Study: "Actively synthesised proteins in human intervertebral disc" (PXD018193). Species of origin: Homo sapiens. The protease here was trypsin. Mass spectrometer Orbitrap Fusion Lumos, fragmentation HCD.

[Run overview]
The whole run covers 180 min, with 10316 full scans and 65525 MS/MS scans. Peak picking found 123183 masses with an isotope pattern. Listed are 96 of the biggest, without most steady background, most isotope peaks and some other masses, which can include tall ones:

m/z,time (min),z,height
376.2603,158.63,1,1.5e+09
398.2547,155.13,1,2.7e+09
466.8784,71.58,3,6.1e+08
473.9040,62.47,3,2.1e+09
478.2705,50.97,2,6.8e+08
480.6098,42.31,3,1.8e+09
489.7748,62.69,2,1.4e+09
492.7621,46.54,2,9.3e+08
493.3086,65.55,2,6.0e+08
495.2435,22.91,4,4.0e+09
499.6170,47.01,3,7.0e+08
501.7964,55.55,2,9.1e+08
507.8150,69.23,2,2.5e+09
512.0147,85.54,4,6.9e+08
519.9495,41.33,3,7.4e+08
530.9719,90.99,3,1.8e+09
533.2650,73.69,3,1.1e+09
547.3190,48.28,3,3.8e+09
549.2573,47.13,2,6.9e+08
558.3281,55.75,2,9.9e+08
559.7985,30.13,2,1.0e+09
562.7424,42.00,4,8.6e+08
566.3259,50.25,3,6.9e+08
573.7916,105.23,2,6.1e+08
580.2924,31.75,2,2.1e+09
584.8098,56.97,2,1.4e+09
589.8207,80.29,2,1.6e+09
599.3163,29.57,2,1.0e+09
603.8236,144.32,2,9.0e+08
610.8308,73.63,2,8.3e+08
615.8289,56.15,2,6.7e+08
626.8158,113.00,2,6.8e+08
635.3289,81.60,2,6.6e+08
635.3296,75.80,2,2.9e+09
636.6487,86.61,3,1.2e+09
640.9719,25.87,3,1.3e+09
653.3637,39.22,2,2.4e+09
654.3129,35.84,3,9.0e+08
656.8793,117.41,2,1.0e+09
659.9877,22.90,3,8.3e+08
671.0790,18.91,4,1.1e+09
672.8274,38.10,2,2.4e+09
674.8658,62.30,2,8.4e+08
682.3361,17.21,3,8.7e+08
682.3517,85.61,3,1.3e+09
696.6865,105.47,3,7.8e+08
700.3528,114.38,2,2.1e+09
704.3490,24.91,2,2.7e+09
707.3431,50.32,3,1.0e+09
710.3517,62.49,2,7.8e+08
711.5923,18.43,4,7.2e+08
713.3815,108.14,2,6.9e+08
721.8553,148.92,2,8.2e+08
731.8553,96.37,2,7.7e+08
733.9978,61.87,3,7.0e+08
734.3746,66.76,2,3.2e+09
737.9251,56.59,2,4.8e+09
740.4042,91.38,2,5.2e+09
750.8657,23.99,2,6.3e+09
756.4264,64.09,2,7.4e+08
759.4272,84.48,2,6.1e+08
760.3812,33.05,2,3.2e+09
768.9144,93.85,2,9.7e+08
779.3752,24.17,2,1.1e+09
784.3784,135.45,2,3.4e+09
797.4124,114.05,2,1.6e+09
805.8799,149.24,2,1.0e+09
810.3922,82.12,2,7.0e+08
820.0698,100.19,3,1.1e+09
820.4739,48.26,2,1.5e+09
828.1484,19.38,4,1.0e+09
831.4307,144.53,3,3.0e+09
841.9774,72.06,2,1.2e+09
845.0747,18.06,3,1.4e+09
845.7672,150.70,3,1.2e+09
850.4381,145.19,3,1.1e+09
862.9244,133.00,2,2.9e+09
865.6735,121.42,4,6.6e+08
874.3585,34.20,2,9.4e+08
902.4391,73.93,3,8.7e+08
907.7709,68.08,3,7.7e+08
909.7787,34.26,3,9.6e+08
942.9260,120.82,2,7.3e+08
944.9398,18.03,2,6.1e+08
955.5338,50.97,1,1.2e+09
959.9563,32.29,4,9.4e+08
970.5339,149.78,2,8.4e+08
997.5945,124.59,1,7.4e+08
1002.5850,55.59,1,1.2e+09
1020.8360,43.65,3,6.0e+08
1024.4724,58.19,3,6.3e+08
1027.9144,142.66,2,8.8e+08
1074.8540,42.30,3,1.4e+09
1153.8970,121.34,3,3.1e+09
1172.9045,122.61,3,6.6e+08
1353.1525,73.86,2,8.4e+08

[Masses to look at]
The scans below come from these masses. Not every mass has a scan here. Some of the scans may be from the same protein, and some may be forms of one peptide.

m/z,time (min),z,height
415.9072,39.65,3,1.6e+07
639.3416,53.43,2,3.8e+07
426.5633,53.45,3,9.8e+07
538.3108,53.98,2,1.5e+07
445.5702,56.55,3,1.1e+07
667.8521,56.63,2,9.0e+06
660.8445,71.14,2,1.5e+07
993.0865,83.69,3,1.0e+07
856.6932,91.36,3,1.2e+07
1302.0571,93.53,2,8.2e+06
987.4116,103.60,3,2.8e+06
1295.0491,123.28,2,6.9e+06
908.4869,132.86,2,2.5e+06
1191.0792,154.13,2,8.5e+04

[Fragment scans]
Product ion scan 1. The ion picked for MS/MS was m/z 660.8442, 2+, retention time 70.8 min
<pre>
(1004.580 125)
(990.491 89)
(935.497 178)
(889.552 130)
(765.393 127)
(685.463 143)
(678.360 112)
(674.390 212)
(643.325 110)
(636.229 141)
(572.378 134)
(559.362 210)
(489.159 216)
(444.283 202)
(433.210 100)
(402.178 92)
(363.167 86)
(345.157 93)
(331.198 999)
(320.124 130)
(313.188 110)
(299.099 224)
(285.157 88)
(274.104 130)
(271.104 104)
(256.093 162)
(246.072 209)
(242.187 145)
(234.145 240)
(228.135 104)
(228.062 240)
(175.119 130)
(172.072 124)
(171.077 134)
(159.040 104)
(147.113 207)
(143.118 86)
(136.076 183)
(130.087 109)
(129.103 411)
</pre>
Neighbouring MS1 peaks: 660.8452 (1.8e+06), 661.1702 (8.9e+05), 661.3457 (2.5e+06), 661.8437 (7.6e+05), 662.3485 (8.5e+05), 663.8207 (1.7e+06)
Ion assignments:
| m/z | ion |
|---|---|
| 147.113 | y1 |
| 234.145 | y2 |
| 331.198 | y3 |
| 444.283 | y4 |
| 572.378 | y5 |
| 685.463 | y6 |
| 889.552 | y8 |
| 1004.580 | y9 |
| 159.040 | b1 |
| 246.072 | b2 |
| 489.159 | b5 |
| 636.229 | b6 |
| 990.491 | b9 |
| 129.103 | y1-H2O |
| 130.087 | y1-NH3 |
| 313.188 | y3-H2O |
| 228.062 | b2-H2O |
| 299.099 | b3-H2O |
| 242.187 | int(LK) |
| 256.093 | int(SAD-H2O) |
| 274.104 | int(SAD) |
| 320.124 | int(DGF) |
| 433.210 | int(DGFL) |
Best candidate: [+43.0058]-DSADGFLKIPSK (confidence 90%)
Source protein: Serotransferrin (TF, Q29443, Bos taurus), a common contaminant

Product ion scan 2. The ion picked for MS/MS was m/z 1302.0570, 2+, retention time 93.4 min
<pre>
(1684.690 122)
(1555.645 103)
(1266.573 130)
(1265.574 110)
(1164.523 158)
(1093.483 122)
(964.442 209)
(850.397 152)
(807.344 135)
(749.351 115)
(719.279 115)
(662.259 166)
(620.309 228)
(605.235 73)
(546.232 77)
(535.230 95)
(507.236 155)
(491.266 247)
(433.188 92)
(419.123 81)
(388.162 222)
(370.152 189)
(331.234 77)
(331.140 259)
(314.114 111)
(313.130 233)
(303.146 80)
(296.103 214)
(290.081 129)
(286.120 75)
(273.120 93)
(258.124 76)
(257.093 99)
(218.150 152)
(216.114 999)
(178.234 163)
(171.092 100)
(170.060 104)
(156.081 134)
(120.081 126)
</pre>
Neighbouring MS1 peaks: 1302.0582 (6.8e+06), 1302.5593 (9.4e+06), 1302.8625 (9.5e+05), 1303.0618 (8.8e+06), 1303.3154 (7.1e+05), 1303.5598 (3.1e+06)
Ion assignments:
| m/z | ion |
|---|---|
| 218.150 | y2 |
| 331.234 | y3 |
| 491.266 | y4 |
| 620.309 | y5 |
| 749.351 | y6 |
| 850.397 | y7 |
| 964.442 | y8 |
| 1093.483 | y9 |
| 1164.523 | y10 |
| 1265.574 | y11 |
| 331.140 | b2 |
| 388.162 | b3 |
| 535.230 | b4 |
| 807.344 | b8 |
| 313.130 | b2-H2O |
| 370.152 | b3-H2O |
| 216.114 | a1 |
| 303.146 | a2 |
| 507.236 | a4 |
| 273.120 | int(SGGA) |
| 290.081 | int(EC[+57.0215]) |
| 419.123 | int(EC[+57.0215]E) |
| 120.081 | F immonium |
| 1266.573 | y11 iso1 |
Best candidate: [+57.0215]-WSGFSGGAIEC[+57.0215]ETAENTEEC[+57.0215]IAK (confidence 75%); another sequence or form (confidence 25%)
Source protein: Serotransferrin (TF, Q29443, Bos taurus), a common contaminant, if the peptide is right

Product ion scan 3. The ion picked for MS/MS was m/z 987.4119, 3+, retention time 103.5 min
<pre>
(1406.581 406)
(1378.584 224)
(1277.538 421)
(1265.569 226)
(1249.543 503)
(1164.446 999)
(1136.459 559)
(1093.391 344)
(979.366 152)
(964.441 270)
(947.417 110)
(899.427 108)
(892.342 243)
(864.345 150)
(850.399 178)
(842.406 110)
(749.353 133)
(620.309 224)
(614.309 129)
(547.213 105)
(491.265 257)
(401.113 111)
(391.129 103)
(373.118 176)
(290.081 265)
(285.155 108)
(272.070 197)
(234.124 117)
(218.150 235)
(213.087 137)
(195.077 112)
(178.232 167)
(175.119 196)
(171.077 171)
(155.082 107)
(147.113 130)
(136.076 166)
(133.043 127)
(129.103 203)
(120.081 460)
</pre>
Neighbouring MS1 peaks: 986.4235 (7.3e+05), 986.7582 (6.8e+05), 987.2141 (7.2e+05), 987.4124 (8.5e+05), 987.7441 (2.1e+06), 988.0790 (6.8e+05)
Ion assignments:
| m/z | ion |
|---|---|
| 147.113 | y1 |
| 218.150 | y2 |
| 491.265 | y4 |
| 620.309 | y5 |
| 749.353 | y6 |
| 850.399 | y7 |
| 964.441 | y8 |
| 1265.569 | y11 |
| 892.342 | b7 |
| 979.366 | b8 |
| 547.213 | b10(2+) |
| 1164.446 | b11 |
| 1277.538 | b12 |
| 1406.581 | b13 |
| 129.103 | y1-H2O |
| 947.417 | y8-NH3 |
| 864.345 | a7 |
| 1136.459 | a11 |
| 1249.543 | a12 |
| 1378.584 | a13 |
| 272.070 | int(EC[+57.0215]-H2O) |
| 290.081 | int(EC[+57.0215]) |
| 373.118 | int(C[+57.0215]ET-H2O) |
| 391.129 | int(C[+57.0215]ET) |
| 120.081 | F immonium |
| 133.043 | C(cam) immonium |
Best candidate: C[+39.9949]DRWSGFSGGAIEC[+57.0215]ETAENTEEC[+57.0215]IAK (confidence 65%); another sequence or form (confidence 35%)
Source protein: Serotransferrin (TF, Q29443, Bos taurus), a common contaminant, if the peptide is right

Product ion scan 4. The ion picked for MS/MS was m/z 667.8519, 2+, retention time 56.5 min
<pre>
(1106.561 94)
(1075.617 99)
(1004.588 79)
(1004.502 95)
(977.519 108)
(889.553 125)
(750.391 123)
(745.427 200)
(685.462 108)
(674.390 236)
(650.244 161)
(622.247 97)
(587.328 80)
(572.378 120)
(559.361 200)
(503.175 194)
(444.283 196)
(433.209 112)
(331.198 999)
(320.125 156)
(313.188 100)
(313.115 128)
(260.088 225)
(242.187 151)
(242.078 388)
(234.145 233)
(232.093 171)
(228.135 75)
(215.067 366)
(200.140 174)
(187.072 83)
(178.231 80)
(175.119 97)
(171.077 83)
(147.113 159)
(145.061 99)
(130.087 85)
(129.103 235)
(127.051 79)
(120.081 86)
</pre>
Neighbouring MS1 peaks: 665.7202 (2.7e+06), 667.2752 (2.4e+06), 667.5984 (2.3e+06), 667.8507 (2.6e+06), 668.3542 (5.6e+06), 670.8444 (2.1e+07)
Compared with scan 1, this peptide measures about 14.02 Da heavier. The peaks in common include that scan's y1, y2, y3, y4, y5, y6, y8 and y9. Moved by the same mass: scan 1's b2 to 260.088, b5 to 503.175, b6 to 650.244, b9 to 1004.502.
Ion assignments:
| m/z | ion |
|---|---|
| 147.113 | y1 |
| 234.145 | y2 |
| 331.198 | y3 |
| 444.283 | y4 |
| 572.378 | y5 |
| 685.462 | y6 |
| 889.553 | y8 |
| 1004.588 | y9 |
| 1075.617 | y10 |
| 260.088 | b2 |
| 503.175 | b5 |
| 650.244 | b6 |
| 1004.502 | b9 |
| 129.103 | y1-H2O |
| 130.087 | y1-NH3 |
| 313.188 | y3-H2O |
| 242.078 | b2-H2O |
| 313.115 | b3-H2O |
| 145.061 | a1 |
| 232.093 | a2 |
| 622.247 | a6 |
| 187.072 | int(AD) |
| 242.187 | int(LK) |
| 320.125 | int(DGF) |
| 433.209 | int(DGFL) |
| 120.081 | F immonium |
Best candidate: [+57.0215]-DSADGFLKIPSK (confidence 75%); another sequence or form (confidence 25%)
Source protein: Serotransferrin (TF, Q29443, Bos taurus), a common contaminant, if the peptide is right

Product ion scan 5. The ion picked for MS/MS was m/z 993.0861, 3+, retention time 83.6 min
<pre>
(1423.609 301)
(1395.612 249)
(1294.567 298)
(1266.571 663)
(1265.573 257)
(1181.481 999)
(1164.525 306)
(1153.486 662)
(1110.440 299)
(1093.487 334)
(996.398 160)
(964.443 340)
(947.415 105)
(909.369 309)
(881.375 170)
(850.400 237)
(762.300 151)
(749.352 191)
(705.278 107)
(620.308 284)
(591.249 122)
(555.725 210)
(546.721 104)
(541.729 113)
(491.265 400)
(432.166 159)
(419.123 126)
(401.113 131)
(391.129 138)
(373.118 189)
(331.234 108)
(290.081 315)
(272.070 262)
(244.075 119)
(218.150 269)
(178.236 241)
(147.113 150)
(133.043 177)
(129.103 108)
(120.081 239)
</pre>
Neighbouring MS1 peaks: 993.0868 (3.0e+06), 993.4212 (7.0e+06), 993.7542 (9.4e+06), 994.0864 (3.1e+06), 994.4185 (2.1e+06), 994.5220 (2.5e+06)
Ion assignments:
| m/z | ion |
|---|---|
| 147.113 | y1 |
| 218.150 | y2 |
| 331.234 | y3 |
| 491.265 | y4 |
| 620.308 | y5 |
| 749.352 | y6 |
| 850.400 | y7 |
| 964.443 | y8 |
| 1093.487 | y9 |
| 1164.525 | y10 |
| 1265.573 | y11 |
| 432.166 | b3 |
| 705.278 | b5 |
| 762.300 | b6 |
| 909.369 | b7 |
| 996.398 | b8 |
| 1110.440 | b10 |
| 555.725 | b10(2+) |
| 1181.481 | b11 |
| 591.249 | b11(2+) |
| 1294.567 | b12 |
| 1423.609 | b13 |
| 129.103 | y1-H2O |
| 947.415 | y8-NH3 |
| 546.721 | b10-H2O(2+) |
| 133.043 | a1 |
| 881.375 | a7 |
| 1153.486 | a11 |
| 1266.571 | a12 |
| 1395.612 | a13 |
| 272.070 | int(EC[+57.0215]-H2O) |
| 290.081 | int(EC[+57.0215]) |
| 373.118 | int(C[+57.0215]ET-H2O) |
| 391.129 | int(C[+57.0215]ET) |
| 401.113 | int(EC[+57.0215]E-H2O) |
| 419.123 | int(EC[+57.0215]E) |
| 120.081 | F immonium |
Best candidate: C[+57.0215]DRWSGFSGGAIEC[+57.0215]ETAENTEEC[+57.0215]IAK (confidence 99%)
Source protein: Serotransferrin (TF, Q29443, Bos taurus), a common contaminant

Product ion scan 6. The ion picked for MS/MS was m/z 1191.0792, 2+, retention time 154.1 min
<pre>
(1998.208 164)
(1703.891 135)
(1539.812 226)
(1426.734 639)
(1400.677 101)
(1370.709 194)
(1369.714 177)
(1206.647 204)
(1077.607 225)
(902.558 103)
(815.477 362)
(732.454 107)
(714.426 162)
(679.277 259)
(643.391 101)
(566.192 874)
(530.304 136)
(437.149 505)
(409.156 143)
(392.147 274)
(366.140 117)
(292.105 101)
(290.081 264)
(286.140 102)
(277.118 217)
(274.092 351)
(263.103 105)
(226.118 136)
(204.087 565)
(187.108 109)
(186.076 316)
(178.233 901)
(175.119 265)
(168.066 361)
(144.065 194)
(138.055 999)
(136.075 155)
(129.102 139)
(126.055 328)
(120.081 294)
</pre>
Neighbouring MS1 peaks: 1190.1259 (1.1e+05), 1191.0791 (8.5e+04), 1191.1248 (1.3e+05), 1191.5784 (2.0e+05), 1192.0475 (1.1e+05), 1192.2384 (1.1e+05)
Ion assignments:
| m/z | ion |
|---|---|
| 175.119 | y1 |
| 530.304 | y4 |
| 643.391 | y5 |
| 714.426 | y6 |
| 815.477 | y7 |
| 1077.607 | y9 |
| 1206.647 | y10 |
| 1369.714 | y11 |
| 1426.734 | y12 |
| 1539.812 | y13 |
| 290.081 | b2 |
| 437.149 | b3 |
| 566.192 | b4 |
| 679.277 | b5 |
| 409.156 | a3 |
| 263.103 | int(DF) |
| 277.118 | int(FE) |
| 392.147 | int(DFE) |
| 120.081 | F immonium |
| 136.075 | Y immonium |
| 1370.709 | y11 iso1 |
Best candidate: [+43.0058]-MDFELYLGYEYVTALQNLR (confidence 85%); another sequence or form (confidence 15%)
Source protein: Serotransferrin (TF, Q29443, Bos taurus), a common contaminant

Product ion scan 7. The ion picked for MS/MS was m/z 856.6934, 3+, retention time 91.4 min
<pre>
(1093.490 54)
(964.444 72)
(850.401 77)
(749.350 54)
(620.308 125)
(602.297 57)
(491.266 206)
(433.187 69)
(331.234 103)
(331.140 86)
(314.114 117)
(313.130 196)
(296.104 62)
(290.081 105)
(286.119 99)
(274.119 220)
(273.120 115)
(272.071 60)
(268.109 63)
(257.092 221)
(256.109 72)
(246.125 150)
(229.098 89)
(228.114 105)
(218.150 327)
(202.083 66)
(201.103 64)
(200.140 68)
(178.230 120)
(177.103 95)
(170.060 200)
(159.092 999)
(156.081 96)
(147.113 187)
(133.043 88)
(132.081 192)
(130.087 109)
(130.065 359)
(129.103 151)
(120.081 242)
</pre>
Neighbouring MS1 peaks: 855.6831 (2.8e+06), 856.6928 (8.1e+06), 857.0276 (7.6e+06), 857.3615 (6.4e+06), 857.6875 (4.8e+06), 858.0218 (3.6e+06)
Ion assignments:
| m/z | ion |
|---|---|
| 147.113 | y1 |
| 218.150 | y2 |
| 331.234 | y3 |
| 491.266 | y4 |
| 620.308 | y5 |
| 749.350 | y6 |
| 850.401 | y7 |
| 964.444 | y8 |
| 274.119 | b2 |
| 331.140 | b3 |
| 129.103 | y1-H2O |
| 130.087 | y1-NH3 |
| 200.140 | y2-H2O |
| 602.297 | y5-H2O |
| 256.109 | b2-H2O |
| 313.130 | b3-H2O |
| 246.125 | a2 |
| 202.083 | int(SGG) |
| 272.071 | int(EC[+57.0215]-H2O) |
| 273.120 | int(SGGA) |
| 290.081 | int(EC[+57.0215]) |
| 120.081 | F immonium |
| 133.043 | C(cam) immonium |
| 159.092 | W immonium |
Best candidate: WSGFSGGAIEC[+57.0215]ETAENTEEC[+57.0215]IAK plus a sodium ion in place of a proton (+21.982 Da), site not determined (confidence 40%); another sequence or form (confidence 60%)
Source protein: Serotransferrin (TF, Q29443, Bos taurus), a common contaminant, if the peptide is right

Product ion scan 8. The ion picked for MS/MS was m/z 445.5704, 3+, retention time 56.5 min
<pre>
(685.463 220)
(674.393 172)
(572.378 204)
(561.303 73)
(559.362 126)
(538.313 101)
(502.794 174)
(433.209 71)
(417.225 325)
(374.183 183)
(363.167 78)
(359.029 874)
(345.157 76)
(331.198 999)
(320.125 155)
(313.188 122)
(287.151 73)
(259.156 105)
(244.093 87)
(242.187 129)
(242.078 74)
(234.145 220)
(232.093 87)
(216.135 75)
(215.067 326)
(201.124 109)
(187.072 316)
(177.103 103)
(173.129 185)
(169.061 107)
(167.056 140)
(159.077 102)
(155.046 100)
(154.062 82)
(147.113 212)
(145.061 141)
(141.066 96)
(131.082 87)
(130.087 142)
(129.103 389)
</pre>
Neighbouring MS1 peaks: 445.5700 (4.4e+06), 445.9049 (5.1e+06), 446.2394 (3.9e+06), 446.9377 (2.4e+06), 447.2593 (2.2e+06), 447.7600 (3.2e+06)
Against scan 1, this peptide measures about 14.02 Da heavier. Shared peaks include scan 1's y1, y2, y3, y5 and y6.
Ion assignments:
| m/z | ion |
|---|---|
| 147.113 | y1 |
| 234.145 | y2 |
| 331.198 | y3 |
| 572.378 | y5 |
| 685.463 | y6 |
| 502.794 | y9(2+) |
| 538.313 | y10(2+) |
| 129.103 | y1-H2O |
| 130.087 | y1-NH3 |
| 216.135 | y2-H2O |
| 313.188 | y3-H2O |
| 242.078 | b2-H2O |
| 145.061 | a1 |
| 232.093 | a2 |
| 244.093 | int(ADG) |
| 320.125 | int(DGF) |
| 433.209 | int(DGFL) |
Best candidate: [+57.0215]-DSADGFLKIPSK (confidence 75%); another sequence or form (confidence 25%)
Source protein: Serotransferrin (TF, Q29443, Bos taurus), a common contaminant, if the peptide is right

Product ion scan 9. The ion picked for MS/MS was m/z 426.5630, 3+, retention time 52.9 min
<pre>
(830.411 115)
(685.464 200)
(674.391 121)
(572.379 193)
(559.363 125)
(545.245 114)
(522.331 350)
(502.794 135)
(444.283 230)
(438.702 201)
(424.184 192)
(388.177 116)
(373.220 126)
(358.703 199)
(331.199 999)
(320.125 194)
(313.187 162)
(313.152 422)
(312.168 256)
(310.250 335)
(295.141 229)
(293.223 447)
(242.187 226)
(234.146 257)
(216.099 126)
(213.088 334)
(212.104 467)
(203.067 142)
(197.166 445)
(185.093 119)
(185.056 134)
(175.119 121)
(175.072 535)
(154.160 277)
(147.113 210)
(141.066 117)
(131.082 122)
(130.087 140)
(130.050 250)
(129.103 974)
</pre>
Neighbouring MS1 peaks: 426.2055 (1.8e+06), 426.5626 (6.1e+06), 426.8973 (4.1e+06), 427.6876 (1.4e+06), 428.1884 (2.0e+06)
Compared with scan 1, the neutral mass is about 43.01 Da lighter. The peaks in common include that scan's y1, y2, y3, y4, y5 and y6. Shifted by that mass: scan 1's b2 to 203.067.
Ion assignments:
| m/z | ion |
|---|---|
| 147.113 | y1 |
| 234.146 | y2 |
| 331.199 | y3 |
| 444.283 | y4 |
| 572.379 | y5 |
| 685.464 | y6 |
| 502.794 | y9(2+) |
| 203.067 | b2 |
| 129.103 | y1-H2O |
| 130.087 | y1-NH3 |
| 313.187 | y3-H2O |
| 185.056 | b2-H2O |
| 175.072 | a2 |
| 320.125 | int(DGF) |
Best candidate: DSADGFLKIPSK (confidence 99%)
Source protein: Serotransferrin (TF, Q29443, Bos taurus), a common contaminant

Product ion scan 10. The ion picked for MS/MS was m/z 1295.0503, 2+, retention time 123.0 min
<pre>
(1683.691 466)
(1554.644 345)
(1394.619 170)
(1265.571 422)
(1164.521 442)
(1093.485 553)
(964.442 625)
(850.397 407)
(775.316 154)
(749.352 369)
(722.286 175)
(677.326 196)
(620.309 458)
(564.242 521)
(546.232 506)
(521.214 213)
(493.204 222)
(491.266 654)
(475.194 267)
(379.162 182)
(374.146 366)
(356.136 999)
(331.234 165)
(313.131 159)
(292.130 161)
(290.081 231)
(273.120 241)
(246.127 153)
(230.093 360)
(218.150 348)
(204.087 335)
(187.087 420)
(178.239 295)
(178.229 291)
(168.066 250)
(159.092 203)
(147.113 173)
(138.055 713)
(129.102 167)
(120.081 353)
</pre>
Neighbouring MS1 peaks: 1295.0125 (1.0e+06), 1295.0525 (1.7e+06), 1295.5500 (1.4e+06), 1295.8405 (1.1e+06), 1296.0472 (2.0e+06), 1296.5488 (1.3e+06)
Against scan 5, this peptide measures about 388.15 Da lighter. Shared peaks include that scan's y4, y5, y6, y7, y8, y9, y10 and y11. Moved by the same mass: that scan's b6 to 374.146 (b3 here), b7 to 521.214 (b4 here), b10 to 722.286 (b7 here).
Ion assignments:
| m/z | ion |
|---|---|
| 147.113 | y1 |
| 218.150 | y2 |
| 331.234 | y3 |
| 491.266 | y4 |
| 620.309 | y5 |
| 749.352 | y6 |
| 850.397 | y7 |
| 964.442 | y8 |
| 1093.485 | y9 |
| 1164.521 | y10 |
| 1265.571 | y11 |
| 1394.619 | y12 |
| 1554.644 | y13 |
| 1683.691 | y14 |
| 230.093 | b1 |
| 374.146 | b3 |
| 521.214 | b4 |
| 722.286 | b7 |
| 129.102 | y1-H2O |
| 356.136 | b3-H2O |
| 775.316 | b8-H2O |
| 273.120 | int(SGGA) |
| 290.081 | int(EC[+57.0215]) |
| 292.130 | int(SGF) |
| 379.162 | int(SGFS) |
| 120.081 | F immonium |
| 159.092 | W immonium |
Best candidate: [+43.0058]-WSGFSGGAIEC[+57.0215]ETAENTEEC[+57.0215]IAK (confidence 90%)
Source protein: Serotransferrin (TF, Q29443, Bos taurus), a common contaminant

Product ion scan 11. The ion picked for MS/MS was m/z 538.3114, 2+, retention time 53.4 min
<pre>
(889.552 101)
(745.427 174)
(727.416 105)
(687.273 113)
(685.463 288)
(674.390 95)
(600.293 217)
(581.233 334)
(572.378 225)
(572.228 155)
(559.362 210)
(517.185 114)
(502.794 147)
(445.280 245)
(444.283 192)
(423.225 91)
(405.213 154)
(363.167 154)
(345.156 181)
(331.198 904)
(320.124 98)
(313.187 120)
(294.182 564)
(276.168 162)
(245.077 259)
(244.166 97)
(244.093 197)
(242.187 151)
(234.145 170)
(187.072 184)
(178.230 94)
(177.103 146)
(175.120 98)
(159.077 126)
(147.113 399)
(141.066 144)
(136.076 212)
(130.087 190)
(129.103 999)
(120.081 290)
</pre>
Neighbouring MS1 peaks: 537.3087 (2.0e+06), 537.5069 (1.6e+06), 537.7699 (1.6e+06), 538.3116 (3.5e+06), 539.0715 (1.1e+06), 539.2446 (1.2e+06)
Relative to scan 9, the neutral mass is about 202.06 Da lighter. Shared peaks include scan 9's y1, y2, y3, y4, y5, y6 and y9(2+).
Ion assignments:
| m/z | ion |
|---|---|
| 147.113 | y1 |
| 234.145 | y2 |
| 331.198 | y3 |
| 444.283 | y4 |
| 572.378 | y5 |
| 685.463 | y6 |
| 889.552 | y8 |
| 445.280 | y8(2+) |
| 502.794 | y9(2+) |
| 187.072 | b2 |
| 244.093 | b3 |
| 745.427 | b7 |
| 129.103 | y1-H2O |
| 130.087 | y1-NH3 |
| 313.187 | y3-H2O |
| 727.416 | b7-H2O |
| 159.077 | a2 |
| 242.187 | int(LK) |
| 320.124 | int(DGF) |
| 120.081 | F immonium |
Best candidate: ADGFLKIPSK (confidence 99%)
Source protein: Serotransferrin (TF, Q29443, Bos taurus), a common contaminant

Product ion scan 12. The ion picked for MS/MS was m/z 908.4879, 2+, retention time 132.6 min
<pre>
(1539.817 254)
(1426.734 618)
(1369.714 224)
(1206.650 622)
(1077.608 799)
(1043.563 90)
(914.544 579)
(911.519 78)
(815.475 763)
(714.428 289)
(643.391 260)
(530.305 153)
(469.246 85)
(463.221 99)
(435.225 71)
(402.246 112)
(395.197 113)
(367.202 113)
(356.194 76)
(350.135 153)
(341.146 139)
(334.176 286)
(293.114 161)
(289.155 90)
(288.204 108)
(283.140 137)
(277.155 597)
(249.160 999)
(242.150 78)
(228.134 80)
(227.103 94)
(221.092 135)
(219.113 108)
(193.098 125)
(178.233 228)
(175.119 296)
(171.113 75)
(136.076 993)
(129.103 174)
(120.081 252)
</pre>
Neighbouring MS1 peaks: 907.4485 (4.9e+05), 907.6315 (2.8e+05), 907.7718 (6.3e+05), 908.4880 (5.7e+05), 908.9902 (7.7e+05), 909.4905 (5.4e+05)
Compared with scan 6, the neutral mass is about 565.18 Da lighter. Shared peaks include that scan's y5, y6, y7, y9, y10, y11, y12 and y13.
Ion assignments:
| m/z | ion |
|---|---|
| 175.119 | y1 |
| 288.204 | y2 |
| 402.246 | y3 |
| 530.305 | y4 |
| 643.391 | y5 |
| 714.428 | y6 |
| 815.475 | y7 |
| 914.544 | y8 |
| 1077.608 | y9 |
| 1206.650 | y10 |
| 1369.714 | y11 |
| 1426.734 | y12 |
| 1539.817 | y13 |
| 277.155 | b2 |
| 249.160 | a2 |
| 171.113 | int(LG) |
| 193.098 | int(GY-CO) |
| 221.092 | int(GY) |
| 228.134 | int(NL) |
| 242.150 | int(LQ) |
| 293.114 | int(YE) |
| 334.176 | int(YLG) |
| 350.135 | int(GYE) |
| 356.194 | int(LQN) |
| 435.225 | int(YVTA) |
| 463.221 | int(LGYE) |
| 136.076 | Y immonium |
Best candidate: LYLGYEYVTALQNLR (confidence 99%)
Source protein: Serotransferrin (TF, Q29443, Bos taurus), a common contaminant

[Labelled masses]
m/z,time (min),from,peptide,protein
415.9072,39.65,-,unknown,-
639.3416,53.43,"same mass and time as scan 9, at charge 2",DSADGFLKIPSK,"TF of Bos taurus, a contaminant"
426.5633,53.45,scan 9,DSADGFLKIPSK,"TF of Bos taurus, a contaminant"
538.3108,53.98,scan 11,ADGFLKIPSK,"TF of Bos taurus, a contaminant"
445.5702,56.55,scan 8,[+57.0215]-DSADGFLKIPSK (uncertain),"TF of Bos taurus, a contaminant, if the peptide is right"
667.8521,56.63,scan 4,[+57.0215]-DSADGFLKIPSK (uncertain),"TF of Bos taurus, a contaminant, if the peptide is right"
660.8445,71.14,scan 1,[+43.0058]-DSADGFLKIPSK,"TF of Bos taurus, a contaminant"
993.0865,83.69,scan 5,C[+57.0215]DRWSGFSGGAIEC[+57.0215]ETAENTEEC[+57.0215]IAK,"TF of Bos taurus, a contaminant"
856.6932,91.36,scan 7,"WSGFSGGAIEC[+57.0215]ETAENTEEC[+57.0215]IAK, carrying a sodium ion in place of a proton (+21.982 Da) at an undetermined site (only a guess)","TF of Bos taurus, a contaminant, if the peptide is right"
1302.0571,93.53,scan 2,[+57.0215]-WSGFSGGAIEC[+57.0215]ETAENTEEC[+57.0215]IAK (uncertain),"TF of Bos taurus, a contaminant, if the peptide is right"
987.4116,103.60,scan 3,C[+39.9949]DRWSGFSGGAIEC[+57.0215]ETAENTEEC[+57.0215]IAK (uncertain),"TF of Bos taurus, a contaminant, if the peptide is right"
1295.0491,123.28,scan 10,[+43.0058]-WSGFSGGAIEC[+57.0215]ETAENTEEC[+57.0215]IAK,"TF of Bos taurus, a contaminant"
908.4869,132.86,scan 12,LYLGYEYVTALQNLR,"TF of Bos taurus, a contaminant"
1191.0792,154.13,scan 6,[+43.0058]-MDFELYLGYEYVTALQNLR,"TF of Bos taurus, a contaminant"

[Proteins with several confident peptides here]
- Scans 1, 5, 6, 9, 10, 11 and 12: 6 peptides of Serotransferrin (TF, Q29443, Bos taurus), a common contaminant. These scans cover residues 320-350 and 377-402 of its 704 residues. Scans 2, 3, 4, 7 and 8 may belong here too.